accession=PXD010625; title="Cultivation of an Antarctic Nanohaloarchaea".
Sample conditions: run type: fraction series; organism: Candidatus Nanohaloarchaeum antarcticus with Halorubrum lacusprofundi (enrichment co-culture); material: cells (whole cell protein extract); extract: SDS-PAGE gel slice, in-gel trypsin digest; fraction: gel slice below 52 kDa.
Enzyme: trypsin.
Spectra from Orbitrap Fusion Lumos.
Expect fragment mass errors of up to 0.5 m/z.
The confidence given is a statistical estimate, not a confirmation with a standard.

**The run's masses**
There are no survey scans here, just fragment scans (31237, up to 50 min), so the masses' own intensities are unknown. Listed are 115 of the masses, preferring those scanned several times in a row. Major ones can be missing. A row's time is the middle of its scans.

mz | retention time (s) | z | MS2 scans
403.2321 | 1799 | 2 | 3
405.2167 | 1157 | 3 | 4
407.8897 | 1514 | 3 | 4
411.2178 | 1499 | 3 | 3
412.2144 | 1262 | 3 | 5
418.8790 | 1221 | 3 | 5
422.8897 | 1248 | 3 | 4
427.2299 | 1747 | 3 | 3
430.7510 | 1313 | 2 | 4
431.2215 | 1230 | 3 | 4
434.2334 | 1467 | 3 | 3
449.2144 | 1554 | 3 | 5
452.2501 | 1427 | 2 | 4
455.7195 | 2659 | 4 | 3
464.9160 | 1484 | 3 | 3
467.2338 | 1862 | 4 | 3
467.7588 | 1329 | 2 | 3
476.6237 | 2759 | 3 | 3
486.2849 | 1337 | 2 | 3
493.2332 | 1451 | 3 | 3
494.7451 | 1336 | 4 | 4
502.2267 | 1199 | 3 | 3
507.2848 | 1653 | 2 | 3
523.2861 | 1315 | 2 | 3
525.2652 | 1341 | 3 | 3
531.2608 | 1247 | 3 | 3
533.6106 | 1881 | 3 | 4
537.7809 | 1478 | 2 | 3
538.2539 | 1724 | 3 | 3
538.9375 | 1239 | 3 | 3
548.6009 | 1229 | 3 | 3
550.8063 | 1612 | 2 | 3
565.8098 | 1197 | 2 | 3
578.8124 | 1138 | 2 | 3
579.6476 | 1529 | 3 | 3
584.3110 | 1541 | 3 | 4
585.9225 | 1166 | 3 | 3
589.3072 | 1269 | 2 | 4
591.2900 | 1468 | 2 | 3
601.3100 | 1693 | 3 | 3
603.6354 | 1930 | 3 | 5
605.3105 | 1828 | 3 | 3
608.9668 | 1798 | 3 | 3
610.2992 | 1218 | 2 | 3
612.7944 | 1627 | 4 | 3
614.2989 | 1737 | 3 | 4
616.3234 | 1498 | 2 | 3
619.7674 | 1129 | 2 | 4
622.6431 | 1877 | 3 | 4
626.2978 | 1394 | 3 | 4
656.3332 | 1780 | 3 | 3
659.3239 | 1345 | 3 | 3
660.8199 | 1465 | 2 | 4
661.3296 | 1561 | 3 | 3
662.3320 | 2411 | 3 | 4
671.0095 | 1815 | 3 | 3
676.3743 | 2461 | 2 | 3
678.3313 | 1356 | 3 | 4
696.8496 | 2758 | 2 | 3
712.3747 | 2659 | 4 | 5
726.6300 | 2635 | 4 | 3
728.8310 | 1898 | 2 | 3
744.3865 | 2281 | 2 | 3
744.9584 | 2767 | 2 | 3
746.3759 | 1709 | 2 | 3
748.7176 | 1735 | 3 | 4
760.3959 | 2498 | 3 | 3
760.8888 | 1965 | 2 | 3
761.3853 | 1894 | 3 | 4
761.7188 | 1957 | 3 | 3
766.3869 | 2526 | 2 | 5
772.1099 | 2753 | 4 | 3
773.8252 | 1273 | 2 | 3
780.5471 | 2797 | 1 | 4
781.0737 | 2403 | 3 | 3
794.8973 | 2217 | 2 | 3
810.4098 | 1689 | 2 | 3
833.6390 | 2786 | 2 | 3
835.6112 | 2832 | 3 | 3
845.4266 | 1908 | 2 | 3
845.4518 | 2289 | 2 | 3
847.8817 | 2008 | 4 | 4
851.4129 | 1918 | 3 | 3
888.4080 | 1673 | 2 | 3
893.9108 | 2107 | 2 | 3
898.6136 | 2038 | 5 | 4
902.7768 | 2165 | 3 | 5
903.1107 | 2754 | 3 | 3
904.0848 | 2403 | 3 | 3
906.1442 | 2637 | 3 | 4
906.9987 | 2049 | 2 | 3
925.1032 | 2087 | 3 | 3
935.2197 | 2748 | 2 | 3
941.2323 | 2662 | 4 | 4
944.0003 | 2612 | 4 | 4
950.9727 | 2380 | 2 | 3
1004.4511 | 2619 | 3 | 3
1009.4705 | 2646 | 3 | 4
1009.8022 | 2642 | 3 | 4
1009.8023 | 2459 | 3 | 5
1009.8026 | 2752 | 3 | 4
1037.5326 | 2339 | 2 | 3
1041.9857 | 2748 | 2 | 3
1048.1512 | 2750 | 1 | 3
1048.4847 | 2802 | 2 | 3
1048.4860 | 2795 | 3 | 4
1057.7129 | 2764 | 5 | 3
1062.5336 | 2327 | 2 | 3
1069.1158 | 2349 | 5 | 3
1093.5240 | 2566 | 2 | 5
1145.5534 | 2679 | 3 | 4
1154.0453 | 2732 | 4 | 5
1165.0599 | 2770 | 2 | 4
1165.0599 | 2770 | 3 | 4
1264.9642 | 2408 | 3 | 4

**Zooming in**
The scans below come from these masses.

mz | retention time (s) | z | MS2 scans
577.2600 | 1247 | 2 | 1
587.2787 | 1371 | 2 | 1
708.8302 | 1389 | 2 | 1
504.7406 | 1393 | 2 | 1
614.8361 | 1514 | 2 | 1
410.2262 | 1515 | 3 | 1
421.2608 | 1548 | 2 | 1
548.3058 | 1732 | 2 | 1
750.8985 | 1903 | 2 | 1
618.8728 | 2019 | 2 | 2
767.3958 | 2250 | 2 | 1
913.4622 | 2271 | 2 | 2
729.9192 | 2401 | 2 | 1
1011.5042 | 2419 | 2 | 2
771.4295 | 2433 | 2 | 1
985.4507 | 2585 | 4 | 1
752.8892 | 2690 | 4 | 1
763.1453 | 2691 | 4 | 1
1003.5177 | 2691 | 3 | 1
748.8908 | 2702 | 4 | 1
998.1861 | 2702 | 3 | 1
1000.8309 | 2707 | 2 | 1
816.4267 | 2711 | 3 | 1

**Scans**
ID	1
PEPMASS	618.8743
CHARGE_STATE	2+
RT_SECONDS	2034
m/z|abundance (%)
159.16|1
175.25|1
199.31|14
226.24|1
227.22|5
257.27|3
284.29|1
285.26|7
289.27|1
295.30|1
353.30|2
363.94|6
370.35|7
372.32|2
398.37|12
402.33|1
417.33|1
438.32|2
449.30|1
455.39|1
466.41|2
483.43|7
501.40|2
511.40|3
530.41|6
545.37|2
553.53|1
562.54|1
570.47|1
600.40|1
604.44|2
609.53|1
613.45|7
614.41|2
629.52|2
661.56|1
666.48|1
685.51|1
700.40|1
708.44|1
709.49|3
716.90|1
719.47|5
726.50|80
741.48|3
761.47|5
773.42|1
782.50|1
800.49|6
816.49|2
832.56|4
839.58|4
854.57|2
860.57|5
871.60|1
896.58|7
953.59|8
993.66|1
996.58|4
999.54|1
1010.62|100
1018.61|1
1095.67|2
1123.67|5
Explained peaks: 199.31 a2 | 227.22 b2 | 363.94 y8++ | 370.35 a5 | 398.37 b5 | 483.43 a6 | 511.40 b6 | 530.41 y6 | 629.52 y7 | 709.49 y8-NH3 | 726.50 y8 | 839.58 y9 | 896.58 y10 | 953.59 y11 | 1010.62 y12 | 1123.67 y13
Rank 1: IIGGGLPVGALGGR
Confidence: confident, 99%

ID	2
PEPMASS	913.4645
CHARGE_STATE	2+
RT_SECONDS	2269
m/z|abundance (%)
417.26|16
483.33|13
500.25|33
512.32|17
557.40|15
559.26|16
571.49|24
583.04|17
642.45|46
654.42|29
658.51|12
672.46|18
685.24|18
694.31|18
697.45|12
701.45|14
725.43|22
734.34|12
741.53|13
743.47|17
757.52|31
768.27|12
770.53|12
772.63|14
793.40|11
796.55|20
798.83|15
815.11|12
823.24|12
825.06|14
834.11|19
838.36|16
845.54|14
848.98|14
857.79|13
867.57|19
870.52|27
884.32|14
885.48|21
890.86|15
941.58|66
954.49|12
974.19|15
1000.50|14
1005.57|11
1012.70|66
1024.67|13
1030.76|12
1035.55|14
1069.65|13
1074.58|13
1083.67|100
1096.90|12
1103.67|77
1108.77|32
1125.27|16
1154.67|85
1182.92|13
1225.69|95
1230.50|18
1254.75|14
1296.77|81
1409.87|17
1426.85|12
Explained peaks: 417.26 b4 | 483.33 y4-NH3 | 500.25 y4 | 512.32 b5-H2O | 571.49 y5 | 642.45 y6 | 654.42 b7-H2O | 672.46 b7 | 725.43 b8-H2O | 743.47 b8 | 757.52 y7 | 796.55 b9-H2O | 867.57 b10-H2O | 870.52 y8 | 885.48 b10 | 941.58 y9 | 1012.70 y10 | 1069.65 b12 | 1083.67 y11 | 1154.67 y12 | 1225.69 y13 | 1296.77 y14 | 1409.87 y15
Rank 1: TEADLAAAAAALDAAPLDR
Confidence: confident, 99%

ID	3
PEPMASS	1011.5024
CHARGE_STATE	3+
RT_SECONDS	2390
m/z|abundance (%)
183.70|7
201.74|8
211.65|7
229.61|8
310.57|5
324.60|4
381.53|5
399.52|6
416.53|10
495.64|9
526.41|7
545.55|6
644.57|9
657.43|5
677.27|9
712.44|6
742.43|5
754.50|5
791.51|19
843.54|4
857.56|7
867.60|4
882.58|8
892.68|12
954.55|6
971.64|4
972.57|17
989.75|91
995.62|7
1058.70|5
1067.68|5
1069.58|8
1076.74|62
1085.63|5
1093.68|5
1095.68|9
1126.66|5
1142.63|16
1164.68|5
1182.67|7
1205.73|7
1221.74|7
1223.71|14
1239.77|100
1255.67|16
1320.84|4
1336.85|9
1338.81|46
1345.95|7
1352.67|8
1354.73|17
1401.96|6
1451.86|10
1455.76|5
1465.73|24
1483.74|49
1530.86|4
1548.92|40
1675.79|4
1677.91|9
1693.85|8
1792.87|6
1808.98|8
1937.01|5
Explained peaks: 416.53 y4 | 495.64 y9++ | 545.55 y5 | 644.57 y6 | 742.43 b13++ | 791.51 y7 | 892.68 y8 | 971.64 y9-H2O | 972.57 y9-NH3 | 989.75 y9 | 1058.70 y10-H2O | 1067.68 a10 | 1076.74 y10 | 1095.68 b10 | 1205.73 b11-H2O | 1221.74 y11-H2O | 1223.71 b11 | 1239.77 y11 | 1320.84 y12-H2O | 1336.85 y24-H2O++ or b12-H2O | 1338.81 y12 | 1345.95 y24++ | 1354.73 b12 | 1451.86 y13 or y26++ | 1465.73 b13-H2O | 1483.74 b13 | 1530.86 y14-H2O | 1548.92 y14 | 1677.91 y15 | 1693.85 b15 | 1792.87 b16 | 1808.98 y16 | 1937.01 y17
Rank 1: EVLGLDAEMHQMEPIVYSPTFVEGAIR picked at isotope +1
Confidence: confident, 99%

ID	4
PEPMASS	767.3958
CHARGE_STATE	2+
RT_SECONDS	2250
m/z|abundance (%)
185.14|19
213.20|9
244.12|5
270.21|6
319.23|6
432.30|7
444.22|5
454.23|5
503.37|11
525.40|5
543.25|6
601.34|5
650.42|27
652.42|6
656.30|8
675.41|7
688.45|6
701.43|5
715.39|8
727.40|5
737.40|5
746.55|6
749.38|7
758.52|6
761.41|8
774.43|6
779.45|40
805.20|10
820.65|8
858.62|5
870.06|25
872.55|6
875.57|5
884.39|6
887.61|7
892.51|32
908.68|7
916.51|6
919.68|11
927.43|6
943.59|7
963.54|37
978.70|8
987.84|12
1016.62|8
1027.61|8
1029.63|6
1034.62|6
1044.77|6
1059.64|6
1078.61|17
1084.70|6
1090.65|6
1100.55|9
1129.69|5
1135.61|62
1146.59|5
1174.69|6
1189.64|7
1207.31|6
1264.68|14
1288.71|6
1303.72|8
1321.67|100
Explained peaks: 185.14 a2 | 213.20 b2 | 270.21 b3 | 319.23 y3 | 432.30 y4 | 503.37 y5 | 543.25 a6 | 650.42 y6 | 727.40 a8 | 737.40 b8-H2O | 758.52 parent-H2O++ | 761.41 y7-H2O | 779.45 y7 | 875.57 y8-NH3 | 884.39 b9 | 892.51 y8 | 963.54 y9 | 1078.61 y10 | 1084.70 b11-H2O | 1135.61 y11 | 1264.68 y12 | 1303.72 y13-H2O | 1321.67 y13
Rank 1: VLGEGDALEFALSGR
Confidence: confident, 99%

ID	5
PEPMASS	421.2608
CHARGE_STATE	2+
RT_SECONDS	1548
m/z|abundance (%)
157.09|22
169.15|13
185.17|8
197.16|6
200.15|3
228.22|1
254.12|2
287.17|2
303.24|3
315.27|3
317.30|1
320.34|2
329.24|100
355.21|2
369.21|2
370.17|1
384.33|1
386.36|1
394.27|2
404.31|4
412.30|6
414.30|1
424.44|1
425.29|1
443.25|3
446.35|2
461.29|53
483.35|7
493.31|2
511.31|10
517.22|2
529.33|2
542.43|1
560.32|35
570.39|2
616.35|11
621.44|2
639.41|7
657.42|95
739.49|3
Explained peaks: 157.09 a2 | 185.17 b2 | 303.24 y3 | 329.24 y7++ | 404.31 y4 | 412.30 parent-H2O++ | 443.25 y5-H2O | 461.29 y5 | 511.31 a6 | 560.32 y6 | 639.41 y7-H2O | 657.42 y7
Rank 1: ALPVGTGVK
Confidence: probable, 95%

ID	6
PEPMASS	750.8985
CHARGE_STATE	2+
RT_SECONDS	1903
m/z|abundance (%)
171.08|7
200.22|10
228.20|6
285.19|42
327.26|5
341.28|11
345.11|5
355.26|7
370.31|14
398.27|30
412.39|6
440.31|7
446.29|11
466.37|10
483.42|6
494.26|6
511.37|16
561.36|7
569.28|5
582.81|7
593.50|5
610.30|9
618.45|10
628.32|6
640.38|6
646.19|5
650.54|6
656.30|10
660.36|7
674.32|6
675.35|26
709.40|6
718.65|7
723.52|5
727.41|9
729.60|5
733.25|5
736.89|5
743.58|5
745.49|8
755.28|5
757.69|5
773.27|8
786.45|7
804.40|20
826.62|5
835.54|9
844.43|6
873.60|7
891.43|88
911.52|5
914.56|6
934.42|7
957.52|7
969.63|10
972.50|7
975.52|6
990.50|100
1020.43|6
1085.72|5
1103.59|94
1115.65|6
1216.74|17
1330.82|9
Explained peaks: 171.08 b2 | 200.22 y2-H2O | 285.19 b3 | 370.31 a4 | 398.27 b4 | 446.29 y4 | 483.42 a5 | 494.26 b5-NH3 | 511.37 b5 | 561.36 y5 | 593.50 b6-NH3 | 610.30 b6 | 618.45 y6 | 675.35 y7 | 786.45 y8-H2O | 804.40 y8 | 826.62 b8 | 891.43 y9 | 972.50 y10-H2O | 990.50 y10 | 1085.72 y11-H2O | 1103.59 y11 | 1216.74 y12 | 1330.82 y13
Rank 1: AVNILVSEGGDDIAK
Confidence: confident, 99%

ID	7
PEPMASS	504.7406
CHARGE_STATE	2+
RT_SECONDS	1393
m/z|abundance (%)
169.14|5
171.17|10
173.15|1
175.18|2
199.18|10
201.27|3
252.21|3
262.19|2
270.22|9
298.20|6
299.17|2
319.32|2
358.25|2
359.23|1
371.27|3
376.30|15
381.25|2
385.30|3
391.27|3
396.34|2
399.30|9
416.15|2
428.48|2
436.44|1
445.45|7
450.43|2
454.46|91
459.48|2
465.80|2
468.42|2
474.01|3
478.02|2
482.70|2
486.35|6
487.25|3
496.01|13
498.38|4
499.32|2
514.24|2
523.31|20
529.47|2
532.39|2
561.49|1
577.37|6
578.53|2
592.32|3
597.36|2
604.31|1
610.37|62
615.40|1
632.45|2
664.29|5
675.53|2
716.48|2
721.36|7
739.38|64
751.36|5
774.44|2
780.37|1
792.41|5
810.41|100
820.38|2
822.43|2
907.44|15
Explained peaks: 171.17 a2 | 199.18 b2 | 252.21 b3-H2O | 262.19 y5++ | 270.22 b3 | 371.27 a4 | 376.30 y4 | 399.30 b4 | 454.46 y9++ | 468.42 b5-H2O | 486.35 b5 | 496.01 parent-H2O++ | 523.31 y5 | 592.32 y6-H2O | 610.37 y6 | 721.36 y7-H2O | 739.38 y7 | 792.41 y8-H2O | 810.41 y8 | 907.44 y9
Rank 1: TPAESFGSGR
Confidence: confident, 99%

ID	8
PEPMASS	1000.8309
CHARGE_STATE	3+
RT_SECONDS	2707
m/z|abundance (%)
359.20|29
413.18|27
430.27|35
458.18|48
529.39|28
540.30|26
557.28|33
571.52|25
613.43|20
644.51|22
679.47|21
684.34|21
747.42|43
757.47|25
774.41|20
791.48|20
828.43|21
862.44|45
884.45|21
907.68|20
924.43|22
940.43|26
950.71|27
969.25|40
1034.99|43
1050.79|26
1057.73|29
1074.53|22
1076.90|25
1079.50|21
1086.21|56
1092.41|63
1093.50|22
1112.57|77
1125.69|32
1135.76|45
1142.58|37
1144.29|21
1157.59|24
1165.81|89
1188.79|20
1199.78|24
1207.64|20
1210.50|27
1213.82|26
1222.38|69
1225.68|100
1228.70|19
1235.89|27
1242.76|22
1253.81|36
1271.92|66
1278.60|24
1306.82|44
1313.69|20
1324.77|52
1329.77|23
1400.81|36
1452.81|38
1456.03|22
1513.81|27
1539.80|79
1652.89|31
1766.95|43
Explained peaks: 359.20 b4 | 430.27 a5 | 458.18 b5 | 540.30 b6-NH3 | 557.28 b6 | 613.43 y10++ | 747.42 y6 | 774.41 b15++ | 862.44 y7 | 884.45 y15++ | 940.43 y16++ | 969.25 y17++ | 1034.99 y18++ | 1092.41 y19++ | 1112.57 y9 | 1165.81 y20++ | 1207.64 y10-H2O | 1222.38 y21++ | 1225.68 y10 | 1271.92 y22++ | 1324.77 y11 | 1452.81 y12 | 1539.80 y13 | 1652.89 y14 | 1766.95 y15
Rank 1: AGDDVVIFDMGLNLSQVLIHDNVETER picked at isotope +1
Confidence: confident, 98%

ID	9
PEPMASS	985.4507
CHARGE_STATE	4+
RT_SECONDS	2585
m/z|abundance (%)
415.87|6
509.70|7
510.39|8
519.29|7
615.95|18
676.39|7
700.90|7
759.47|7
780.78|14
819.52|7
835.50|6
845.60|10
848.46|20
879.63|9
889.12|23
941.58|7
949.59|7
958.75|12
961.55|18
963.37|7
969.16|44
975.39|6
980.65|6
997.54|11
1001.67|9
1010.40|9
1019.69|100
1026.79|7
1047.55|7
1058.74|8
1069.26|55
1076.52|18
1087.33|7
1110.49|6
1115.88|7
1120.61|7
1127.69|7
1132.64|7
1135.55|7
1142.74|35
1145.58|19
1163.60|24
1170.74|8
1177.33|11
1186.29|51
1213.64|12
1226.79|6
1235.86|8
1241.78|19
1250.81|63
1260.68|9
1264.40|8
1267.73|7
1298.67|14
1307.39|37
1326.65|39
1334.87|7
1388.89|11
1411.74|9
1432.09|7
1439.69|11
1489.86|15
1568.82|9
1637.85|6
Explained peaks: 519.29 y4 | 615.95 y10++ | 676.39 b5 | 700.90 y12++ | 759.47 b6-H2O | 845.60 y14++ | 848.46 b7 | 889.12 y15++ | 961.55 b8 | 969.16 y16++ | 1019.69 y17++ | 1069.26 y18++ | 1076.52 b9 | 1135.55 a10 | 1142.74 y19++ | 1145.58 b10-H2O | 1163.60 b10 | 1177.33 y20-H2O++ | 1186.29 y20++ | 1213.64 y10-NH3 | 1241.78 y21-H2O++ | 1250.81 y21++ | 1307.39 y22++ | 1326.65 b11 | 1388.89 y23++ | 1411.74 a12 | 1432.09 y24++ | 1439.69 b12 | 1489.86 y25++ | 1568.82 b13
Rank 1: ERDFQTAIDSYIESFVTC(+57.02)SEC(+57.02)GLPDTRLETENR
Confidence: confident, 99%

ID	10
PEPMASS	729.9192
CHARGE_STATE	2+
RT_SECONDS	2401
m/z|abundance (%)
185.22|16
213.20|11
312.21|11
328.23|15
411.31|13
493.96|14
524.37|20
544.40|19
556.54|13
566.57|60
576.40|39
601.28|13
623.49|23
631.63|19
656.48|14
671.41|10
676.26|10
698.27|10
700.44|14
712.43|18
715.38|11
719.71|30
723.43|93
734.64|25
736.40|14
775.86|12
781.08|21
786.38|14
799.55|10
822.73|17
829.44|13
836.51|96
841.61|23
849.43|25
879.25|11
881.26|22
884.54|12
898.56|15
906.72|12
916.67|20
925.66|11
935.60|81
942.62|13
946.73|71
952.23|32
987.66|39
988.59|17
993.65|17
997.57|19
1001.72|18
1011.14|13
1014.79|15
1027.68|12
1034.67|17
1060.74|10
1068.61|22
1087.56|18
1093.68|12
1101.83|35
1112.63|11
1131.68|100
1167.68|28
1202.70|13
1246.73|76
Explained peaks: 185.22 a2 | 213.20 b2 | 328.23 b3 | 524.37 b5 | 566.57 y11++ | 576.40 y6 | 623.49 b6 | 723.43 y7 | 736.40 b7 | 836.51 y8 | 935.60 y9 | 1027.68 b10 | 1034.67 y10 | 1131.68 y11 | 1246.73 y12
Rank 1: VLDPVVLFGSGSLR
Confidence: confident, 99%

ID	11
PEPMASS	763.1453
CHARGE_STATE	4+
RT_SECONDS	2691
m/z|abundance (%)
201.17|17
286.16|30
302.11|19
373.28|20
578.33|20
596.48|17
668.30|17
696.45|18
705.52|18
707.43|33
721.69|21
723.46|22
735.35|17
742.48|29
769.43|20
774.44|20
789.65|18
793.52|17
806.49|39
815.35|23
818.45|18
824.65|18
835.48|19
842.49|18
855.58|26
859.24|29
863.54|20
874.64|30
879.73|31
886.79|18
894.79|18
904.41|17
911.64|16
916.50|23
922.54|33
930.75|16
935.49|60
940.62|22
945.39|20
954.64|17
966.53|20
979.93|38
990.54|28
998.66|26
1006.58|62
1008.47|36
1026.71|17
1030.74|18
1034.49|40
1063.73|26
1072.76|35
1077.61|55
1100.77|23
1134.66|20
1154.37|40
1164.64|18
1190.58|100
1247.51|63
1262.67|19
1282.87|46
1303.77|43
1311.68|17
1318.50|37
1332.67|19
Explained peaks: 286.16 b2 | 578.33 y5 | 707.43 y6 | 793.52 y21+++ | 806.49 y7 | 824.65 b14++ | 855.58 y23+++ | 922.54 y25+++ | 930.75 b16++ | 935.49 y8 | 979.93 y26+++ | 1006.58 y9 | 1008.47 y18++ | 1063.73 y19-H2O++ | 1072.76 y19++ | 1077.61 y10 | 1154.37 y20++ | 1164.64 b10 | 1190.58 y11 | 1247.51 y22++ | 1282.87 y23++ | 1303.77 y12 | 1318.50 y24++
Rank 1: ID(+57.02)EAADAYEELLEKVILAAEVETAMKK
Confidence: possible, 55%

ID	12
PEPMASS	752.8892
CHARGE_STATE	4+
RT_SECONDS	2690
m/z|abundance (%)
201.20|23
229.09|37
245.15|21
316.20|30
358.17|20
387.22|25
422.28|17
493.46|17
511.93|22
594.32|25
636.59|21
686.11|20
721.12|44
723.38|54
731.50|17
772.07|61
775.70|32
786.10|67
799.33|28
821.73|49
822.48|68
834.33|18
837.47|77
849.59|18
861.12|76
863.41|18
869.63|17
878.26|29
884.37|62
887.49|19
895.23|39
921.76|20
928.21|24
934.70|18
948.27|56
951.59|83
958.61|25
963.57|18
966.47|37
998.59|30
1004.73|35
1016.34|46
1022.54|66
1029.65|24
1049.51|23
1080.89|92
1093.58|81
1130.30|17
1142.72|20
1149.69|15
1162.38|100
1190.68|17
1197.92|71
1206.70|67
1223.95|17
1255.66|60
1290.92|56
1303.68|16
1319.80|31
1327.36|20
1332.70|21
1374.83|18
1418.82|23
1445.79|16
Explained peaks: 201.20 a2 | 229.09 b2 | 358.17 b3 | 422.28 y3 | 511.93 y9++ | 594.32 y5 | 721.12 y19+++ | 723.38 y6 | 822.48 y7 | 837.47 y22+++ | 861.12 y23+++ | 895.23 y16++ | 951.59 y8 or y17++ | 958.61 b17++ | 1016.34 y18++ | 1022.54 y9 | 1029.65 b19++ | 1080.89 y19++ | 1093.58 y10 | 1162.38 y20++ | 1197.92 y21++ | 1206.70 y11 | 1255.66 y22++ | 1290.92 y23++ | 1319.80 y12 | 1418.82 y13
Rank 1: IDEAADAYEELLEKVILAAEVETAM(+15.99)KK
Confidence: confident, 99%

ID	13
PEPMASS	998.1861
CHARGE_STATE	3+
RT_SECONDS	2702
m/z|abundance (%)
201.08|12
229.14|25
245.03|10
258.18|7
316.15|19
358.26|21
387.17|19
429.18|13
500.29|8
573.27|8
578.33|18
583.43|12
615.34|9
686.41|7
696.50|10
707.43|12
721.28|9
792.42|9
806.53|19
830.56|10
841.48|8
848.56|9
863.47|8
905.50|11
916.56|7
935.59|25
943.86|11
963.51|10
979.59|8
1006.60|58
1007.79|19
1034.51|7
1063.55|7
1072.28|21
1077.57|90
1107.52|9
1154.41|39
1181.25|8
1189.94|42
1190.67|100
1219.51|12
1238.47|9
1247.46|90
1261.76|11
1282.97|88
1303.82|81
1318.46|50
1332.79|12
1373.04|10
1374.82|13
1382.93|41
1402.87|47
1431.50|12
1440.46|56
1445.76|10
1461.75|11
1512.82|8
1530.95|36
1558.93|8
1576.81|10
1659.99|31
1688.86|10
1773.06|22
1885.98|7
Against scan 12, this peptide measures about 15.99 Da lighter. The peaks in common include scan 12's b2 and b3. Shifted by that mass: scan 12's y5 to 578.33, y6 to 707.43, y7 to 806.53, y9 to 1006.60, y10 to 1077.57.
Explained peaks: 201.08 a2 | 229.14 b2 | 258.18 y2-NH3 | 358.26 b3 | 429.18 b4 | 500.29 b5 | 578.33 y5 | 615.34 b6 | 686.41 b7 | 707.43 y6 | 806.53 y7 | 830.56 y15++ | 935.59 y8 | 1006.60 y9 | 1007.79 y9 M+1 | 1063.55 y19-H2O++ | 1077.57 y10 | 1107.52 b10 | 1154.41 y20++ | 1189.94 y21++ | 1190.67 y11 | 1247.46 y22++ | 1282.97 y23++ | 1303.82 y12 | 1318.46 y24++ | 1382.93 y25++ | 1402.87 y13 | 1431.50 y26-H2O++ | 1440.46 y26++ | 1530.95 y14 | 1659.99 y15 | 1773.06 y16 | 1885.98 y17
Rank 1: IDEAADAYEELLEKVILAAEVETAMKK
Confidence: confident, 99%

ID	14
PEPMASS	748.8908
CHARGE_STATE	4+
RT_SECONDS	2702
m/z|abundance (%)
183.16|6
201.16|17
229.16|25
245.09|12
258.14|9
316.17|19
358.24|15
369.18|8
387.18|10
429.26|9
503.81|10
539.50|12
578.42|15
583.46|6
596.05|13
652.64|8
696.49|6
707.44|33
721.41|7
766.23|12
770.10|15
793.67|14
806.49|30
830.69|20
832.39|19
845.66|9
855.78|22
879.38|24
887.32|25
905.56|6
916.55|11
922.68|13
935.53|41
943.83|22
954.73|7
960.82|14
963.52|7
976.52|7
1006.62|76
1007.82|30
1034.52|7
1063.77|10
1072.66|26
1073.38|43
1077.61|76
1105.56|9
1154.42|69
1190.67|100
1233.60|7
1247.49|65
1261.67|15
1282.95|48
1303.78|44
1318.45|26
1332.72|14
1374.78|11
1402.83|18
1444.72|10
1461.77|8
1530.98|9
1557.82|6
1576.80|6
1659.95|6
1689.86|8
Same neutral mass as scan 13, at another charge and at about the same time. Shared peaks include scan 13's y13, y14, y15, y15++, y20++, y22++, y23++ and y24++.
Explained peaks: 201.16 a2 | 229.16 b2 | 258.14 y2-NH3 | 358.24 b3 | 429.26 b4 | 503.81 y9++ | 539.50 y10++ | 578.42 y5 | 596.05 y11++ | 652.64 y12++ | 707.44 y6 | 766.23 y14++ | 770.10 y20+++ | 793.67 y21+++ | 806.49 y7 | 830.69 y15++ | 845.66 b15++ | 855.78 y23+++ | 879.38 y24+++ | 887.32 y16++ | 935.53 y8 | 943.83 y17++ | 960.82 y26+++ | 1006.62 y9 | 1007.82 y9 M+1 | 1063.77 y19-H2O++ | 1072.66 y19++ | 1077.61 y10 | 1154.42 y20++ | 1190.67 y11 | 1247.49 y22++ | 1282.95 y23++ | 1303.78 y12 | 1318.45 y24++ | 1402.83 y13 | 1444.72 b13-H2O | 1530.98 y14 | 1659.95 y15 | 1689.86 b15
Rank 1: IDEAADAYEELLEKVILAAEVETAMKK
Confidence: confident, 99%

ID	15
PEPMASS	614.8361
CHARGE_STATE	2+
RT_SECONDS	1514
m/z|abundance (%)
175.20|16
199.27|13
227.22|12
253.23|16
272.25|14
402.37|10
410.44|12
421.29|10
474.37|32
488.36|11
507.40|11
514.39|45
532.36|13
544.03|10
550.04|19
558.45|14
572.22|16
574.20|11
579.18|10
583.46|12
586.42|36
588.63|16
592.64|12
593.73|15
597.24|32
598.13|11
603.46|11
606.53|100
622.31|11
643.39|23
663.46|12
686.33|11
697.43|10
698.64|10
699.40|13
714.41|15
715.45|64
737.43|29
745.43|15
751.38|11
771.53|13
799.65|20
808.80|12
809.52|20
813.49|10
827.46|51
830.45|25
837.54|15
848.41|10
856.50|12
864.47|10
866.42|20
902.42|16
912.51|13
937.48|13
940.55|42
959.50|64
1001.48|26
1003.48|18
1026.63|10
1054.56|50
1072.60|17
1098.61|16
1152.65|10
Explained peaks: 175.20 y1 | 253.23 b2-NH3 | 402.37 y3 | 514.39 b4 | 558.45 y9++ | 586.42 y5 | 643.39 b5 | 697.43 y6-H2O or b6-NH3 | 714.41 b6 | 715.45 y6 | 809.52 b7-H2O | 813.49 y7-NH3 | 827.46 b7 | 830.45 y7 | 912.51 a8 | 940.55 b8 | 959.50 y8 | 1026.63 a9 | 1054.56 b9 | 1098.61 y9-NH3
Rank 1: LREDEALINR
Confidence: confident, 99%

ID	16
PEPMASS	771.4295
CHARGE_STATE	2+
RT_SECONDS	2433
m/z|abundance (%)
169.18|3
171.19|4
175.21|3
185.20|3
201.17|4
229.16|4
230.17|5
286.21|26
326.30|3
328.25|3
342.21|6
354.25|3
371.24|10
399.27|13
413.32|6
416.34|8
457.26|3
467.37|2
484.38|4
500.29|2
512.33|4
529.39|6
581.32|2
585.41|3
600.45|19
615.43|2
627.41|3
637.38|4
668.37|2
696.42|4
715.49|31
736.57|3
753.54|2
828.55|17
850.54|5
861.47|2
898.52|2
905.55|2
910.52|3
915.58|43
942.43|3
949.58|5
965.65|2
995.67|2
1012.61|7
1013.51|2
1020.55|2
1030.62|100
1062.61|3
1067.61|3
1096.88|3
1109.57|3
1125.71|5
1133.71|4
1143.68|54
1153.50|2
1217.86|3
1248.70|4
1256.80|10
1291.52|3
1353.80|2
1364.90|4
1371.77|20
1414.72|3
Explained peaks: 171.19 b2 | 175.21 y1 | 286.21 b3 | 371.24 a4 | 399.27 b4 | 416.34 y3 | 484.38 a5 | 529.39 y4 | 600.45 y5 | 627.41 b6 | 696.42 b7-H2O | 715.49 y6 | 828.55 y7 | 898.52 y8-NH3 | 915.58 y8 | 942.43 b9 | 995.67 b10-H2O | 1012.61 y9-H2O | 1030.62 y9 | 1125.71 y10-H2O | 1143.68 y10 | 1256.80 y11 | 1353.80 y12-H2O | 1371.77 y12
Rank 1: AVDLLDSIDAIQIR
Confidence: confident, 99%

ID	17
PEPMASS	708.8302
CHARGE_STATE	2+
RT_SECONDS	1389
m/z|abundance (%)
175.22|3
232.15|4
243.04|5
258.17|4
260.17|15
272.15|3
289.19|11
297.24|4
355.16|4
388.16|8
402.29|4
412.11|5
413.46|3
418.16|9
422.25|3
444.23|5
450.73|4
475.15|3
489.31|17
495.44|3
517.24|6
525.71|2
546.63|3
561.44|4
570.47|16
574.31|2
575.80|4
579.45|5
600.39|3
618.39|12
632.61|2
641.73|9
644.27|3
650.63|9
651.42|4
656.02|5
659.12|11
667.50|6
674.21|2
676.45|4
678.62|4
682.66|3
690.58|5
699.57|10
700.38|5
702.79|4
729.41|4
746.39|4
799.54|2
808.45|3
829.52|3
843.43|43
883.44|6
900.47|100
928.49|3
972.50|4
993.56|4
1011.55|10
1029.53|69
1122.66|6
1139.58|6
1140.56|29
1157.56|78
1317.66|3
Explained peaks: 175.22 y1 | 232.15 a2 | 260.17 b2 | 272.15 y2-NH3 | 289.19 y2 | 388.16 b3 | 402.29 y3 | 422.25 y7++ | 450.73 y8++ | 489.31 y4 | 517.24 b4 | 570.47 y10-H2O++ | 574.31 b5 | 579.45 y10++ | 600.39 y5-H2O | 618.39 y5 | 659.12 y11++ | 699.57 parent-H2O++ | 729.41 y6-NH3 | 746.39 y6 | 843.43 y7 | 883.44 y8-NH3 | 900.47 y8 | 928.49 b8 | 1011.55 y9-H2O | 1029.53 y9 | 1139.58 y10-H2O | 1140.56 y10-NH3 | 1157.56 y10 | 1317.66 y11
Rank 1: VC(+57.02)QEGPQESLNR
Confidence: confident, 99%

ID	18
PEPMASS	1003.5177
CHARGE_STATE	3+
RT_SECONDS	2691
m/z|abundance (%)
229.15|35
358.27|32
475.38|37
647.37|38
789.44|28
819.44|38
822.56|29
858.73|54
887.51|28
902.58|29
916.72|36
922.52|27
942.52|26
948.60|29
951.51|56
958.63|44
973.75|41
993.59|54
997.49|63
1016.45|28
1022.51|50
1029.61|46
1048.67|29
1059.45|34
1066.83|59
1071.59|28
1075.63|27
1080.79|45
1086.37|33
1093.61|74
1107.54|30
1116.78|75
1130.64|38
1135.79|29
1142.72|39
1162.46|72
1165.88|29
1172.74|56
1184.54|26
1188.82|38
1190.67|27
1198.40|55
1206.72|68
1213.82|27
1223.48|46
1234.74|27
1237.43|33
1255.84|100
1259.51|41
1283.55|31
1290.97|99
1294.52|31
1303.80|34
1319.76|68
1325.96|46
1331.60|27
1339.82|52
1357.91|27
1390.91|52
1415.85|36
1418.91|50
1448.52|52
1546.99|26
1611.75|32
Same neutral mass as scan 12, in a different charge state and at about the same time. The peaks in common include that scan's y10, y11, y12, y13, y18++, y19++, y20++ and y23++.
Explained peaks: 229.15 b2 | 358.27 b3 | 475.38 y4-H2O | 822.56 y7 | 942.52 y17-H2O++ | 951.51 y8 | 958.63 b17++ | 997.49 parent-H2O+++ | 1016.45 y18++ | 1022.51 y9 | 1029.61 b19++ | 1071.59 y19-H2O++ | 1075.63 y10-H2O | 1080.79 y19++ | 1093.61 y10 | 1107.54 b10 | 1162.46 y20++ | 1206.72 y11 | 1290.97 y23++ | 1294.52 b24++ | 1319.76 y12 | 1390.91 y25++ | 1418.91 y13 | 1448.52 y26++ | 1546.99 y14
Rank 1: IDEAADAYEELLEKVILAAEVETAM(+15.99)KK
Confidence: confident, 99%

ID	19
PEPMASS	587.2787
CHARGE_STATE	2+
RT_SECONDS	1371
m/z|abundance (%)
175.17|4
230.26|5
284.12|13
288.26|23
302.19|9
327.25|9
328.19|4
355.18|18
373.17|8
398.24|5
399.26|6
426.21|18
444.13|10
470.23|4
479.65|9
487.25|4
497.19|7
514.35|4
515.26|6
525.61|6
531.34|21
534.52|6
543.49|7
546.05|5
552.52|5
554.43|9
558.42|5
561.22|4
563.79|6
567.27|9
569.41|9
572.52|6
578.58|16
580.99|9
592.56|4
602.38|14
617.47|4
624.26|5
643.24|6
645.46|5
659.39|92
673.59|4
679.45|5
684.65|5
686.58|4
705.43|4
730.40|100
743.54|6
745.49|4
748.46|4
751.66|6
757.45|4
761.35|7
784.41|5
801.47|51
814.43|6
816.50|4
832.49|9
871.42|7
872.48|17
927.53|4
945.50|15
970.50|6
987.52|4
Explained peaks: 175.17 y1 | 284.12 b3-H2O | 288.26 y2 | 302.19 b3 | 355.18 b4-H2O | 373.17 b4 | 426.21 b5-H2O | 444.13 b5 | 487.25 a6 | 497.19 b6-H2O | 514.35 y5-NH3 | 515.26 b6 | 531.34 y5 | 578.58 parent-H2O++ | 602.38 y6 | 643.24 b8 | 659.39 y7 | 730.40 y8 | 784.41 y9-NH3 | 801.47 y9 | 872.48 y10 | 970.50 y11-NH3 | 987.52 y11
Rank 1: EGDAAAGAGADIR
Confidence: confident, 99%

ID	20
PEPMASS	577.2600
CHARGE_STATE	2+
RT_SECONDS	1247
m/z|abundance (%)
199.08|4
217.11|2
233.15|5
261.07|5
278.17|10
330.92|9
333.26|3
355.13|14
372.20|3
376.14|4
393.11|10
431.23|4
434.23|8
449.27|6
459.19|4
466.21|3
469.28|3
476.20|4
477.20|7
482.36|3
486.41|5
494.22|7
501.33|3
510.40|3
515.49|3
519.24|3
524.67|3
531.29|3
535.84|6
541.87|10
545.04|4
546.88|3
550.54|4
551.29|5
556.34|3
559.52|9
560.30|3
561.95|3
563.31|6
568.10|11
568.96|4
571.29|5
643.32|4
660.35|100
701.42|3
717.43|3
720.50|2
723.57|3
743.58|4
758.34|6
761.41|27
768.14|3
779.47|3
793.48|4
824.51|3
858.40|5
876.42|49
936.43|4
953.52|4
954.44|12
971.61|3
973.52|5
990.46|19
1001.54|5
Explained peaks: 261.07 b2-NH3 | 278.17 b2 | 330.92 y6++ | 333.26 y3 | 376.14 b3-NH3 | 393.11 b3 | 434.23 y4 | 466.21 a4 | 476.20 b4-H2O | 477.20 b4-NH3 | 494.22 b4 | 563.31 y5 | 568.10 parent-H2O++ | 643.32 y6-NH3 | 660.35 y6 | 761.41 y7 | 858.40 y8-H2O | 876.42 y8 | 973.52 y9-NH3 | 990.46 y9
Rank 1: YNDTPETASR
Confidence: confident, 99%

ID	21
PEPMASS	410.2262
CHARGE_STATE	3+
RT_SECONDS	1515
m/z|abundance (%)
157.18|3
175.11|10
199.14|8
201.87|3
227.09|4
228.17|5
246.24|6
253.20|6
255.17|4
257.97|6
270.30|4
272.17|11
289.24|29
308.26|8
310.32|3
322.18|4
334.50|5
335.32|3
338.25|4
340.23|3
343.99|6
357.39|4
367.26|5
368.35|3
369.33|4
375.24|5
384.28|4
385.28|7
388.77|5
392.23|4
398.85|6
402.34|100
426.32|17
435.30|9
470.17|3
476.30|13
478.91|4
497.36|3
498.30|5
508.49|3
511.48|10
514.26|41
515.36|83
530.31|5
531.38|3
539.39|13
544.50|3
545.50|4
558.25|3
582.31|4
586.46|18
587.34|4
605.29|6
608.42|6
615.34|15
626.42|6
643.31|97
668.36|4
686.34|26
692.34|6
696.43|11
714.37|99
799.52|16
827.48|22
Same neutral mass as scan 15, at another charge and at about the same time. Shared peaks include scan 15's b4, b5, b6, b7, y1, y3 and y5.
Explained peaks: 157.18 y1-H2O | 175.11 y1 | 253.20 b2-NH3 | 270.30 b2 | 272.17 y2-NH3 | 289.24 y2 | 322.18 b5++ | 384.28 y3-H2O | 385.28 y3-NH3 | 402.34 y3 | 498.30 y4-NH3 | 514.26 b4 | 515.36 y4 | 586.46 y5 | 587.34 y5 M+1 | 615.34 a5 | 643.31 b5 | 686.34 a6 | 696.43 b6-H2O | 714.37 b6 | 827.48 b7
Rank 1: LREDEALINR
Confidence: confident, 99%

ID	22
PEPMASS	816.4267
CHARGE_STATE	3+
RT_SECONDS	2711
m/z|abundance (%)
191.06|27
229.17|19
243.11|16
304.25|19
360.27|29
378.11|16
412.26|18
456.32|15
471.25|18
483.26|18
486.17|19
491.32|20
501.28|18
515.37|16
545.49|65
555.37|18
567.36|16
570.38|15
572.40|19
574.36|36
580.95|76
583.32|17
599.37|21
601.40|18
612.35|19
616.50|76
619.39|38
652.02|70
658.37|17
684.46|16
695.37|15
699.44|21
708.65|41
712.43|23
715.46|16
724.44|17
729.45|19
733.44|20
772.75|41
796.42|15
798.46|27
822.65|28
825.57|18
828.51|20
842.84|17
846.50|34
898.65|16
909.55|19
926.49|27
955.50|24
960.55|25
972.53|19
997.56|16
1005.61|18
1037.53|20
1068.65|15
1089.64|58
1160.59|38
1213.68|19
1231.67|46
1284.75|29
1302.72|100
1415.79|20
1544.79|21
Explained peaks: 191.06 y2 | 304.25 y3 | 360.27 b3-H2O | 378.11 b3 | 491.32 b4 | 545.49 b10++ | 580.95 b11++ | 601.40 b5-H2O | 616.50 b12++ | 619.39 b5 | 652.02 b13++ | 658.37 b6-H2O | 699.44 b14-H2O++ | 708.65 b14++ | 715.46 b7-H2O or y8-H2O | 733.44 y8 or b7 | 772.75 b15++ | 822.65 b16++ | 828.51 b8-H2O | 846.50 b8 | 960.55 b9 | 1089.64 b10 | 1160.59 b11 | 1213.68 b12-H2O | 1231.67 b12 | 1302.72 b13 | 1415.79 b14 | 1544.79 b15
Rank 1: YTILQGGINEAAAIEVATATGVIDG
Confidence: confident, 99%

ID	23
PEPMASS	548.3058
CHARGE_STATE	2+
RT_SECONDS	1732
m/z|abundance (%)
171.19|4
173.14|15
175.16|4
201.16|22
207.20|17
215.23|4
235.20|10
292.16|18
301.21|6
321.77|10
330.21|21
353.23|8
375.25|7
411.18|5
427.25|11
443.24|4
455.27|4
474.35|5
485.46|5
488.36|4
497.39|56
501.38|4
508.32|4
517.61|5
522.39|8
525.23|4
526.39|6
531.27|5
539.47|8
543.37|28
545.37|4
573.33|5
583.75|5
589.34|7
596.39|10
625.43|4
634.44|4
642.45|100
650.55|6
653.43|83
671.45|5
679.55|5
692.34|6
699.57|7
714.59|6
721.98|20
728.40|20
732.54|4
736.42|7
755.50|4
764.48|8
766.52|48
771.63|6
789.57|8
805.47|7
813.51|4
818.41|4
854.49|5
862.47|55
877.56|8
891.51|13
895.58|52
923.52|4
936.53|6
Explained peaks: 173.14 a2 | 201.16 b2 | 301.21 y3 | 330.21 b3 | 443.24 b4 | 497.39 y5 | 596.39 y6 | 653.43 y7 | 766.52 y8 | 877.56 y9-H2O | 895.58 y9
Rank 1: AEELGVPVGPK
Confidence: confident, 99%

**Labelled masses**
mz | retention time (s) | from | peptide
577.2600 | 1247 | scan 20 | YNDTPETASR
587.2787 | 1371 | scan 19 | EGDAAAGAGADIR
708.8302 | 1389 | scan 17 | VC(+57.02)QEGPQESLNR
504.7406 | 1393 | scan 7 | TPAESFGSGR
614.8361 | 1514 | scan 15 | LREDEALINR
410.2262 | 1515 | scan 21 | LREDEALINR
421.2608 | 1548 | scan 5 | ALPVGTGVK
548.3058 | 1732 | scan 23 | AEELGVPVGPK
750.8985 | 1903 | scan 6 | AVNILVSEGGDDIAK
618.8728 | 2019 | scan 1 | IIGGGLPVGALGGR
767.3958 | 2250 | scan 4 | VLGEGDALEFALSGR
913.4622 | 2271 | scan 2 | TEADLAAAAAALDAAPLDR
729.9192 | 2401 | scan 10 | VLDPVVLFGSGSLR
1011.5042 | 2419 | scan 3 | EVLGLDAEMHQMEPIVYSPTFVEGAIR picked at isotope +1
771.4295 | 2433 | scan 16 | AVDLLDSIDAIQIR
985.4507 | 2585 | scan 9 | ERDFQTAIDSYIESFVTC(+57.02)SEC(+57.02)GLPDTRLETENR
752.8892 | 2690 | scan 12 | IDEAADAYEELLEKVILAAEVETAM(+15.99)KK
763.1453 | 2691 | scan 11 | ID(+57.02)EAADAYEELLEKVILAAEVETAMKK (uncertain)
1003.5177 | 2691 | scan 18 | IDEAADAYEELLEKVILAAEVETAM(+15.99)KK
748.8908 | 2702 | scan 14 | IDEAADAYEELLEKVILAAEVETAMKK
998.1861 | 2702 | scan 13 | IDEAADAYEELLEKVILAAEVETAMKK
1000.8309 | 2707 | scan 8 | AGDDVVIFDMGLNLSQVLIHDNVETER picked at isotope +1
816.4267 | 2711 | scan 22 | YTILQGGINEAAAIEVATATGVIDG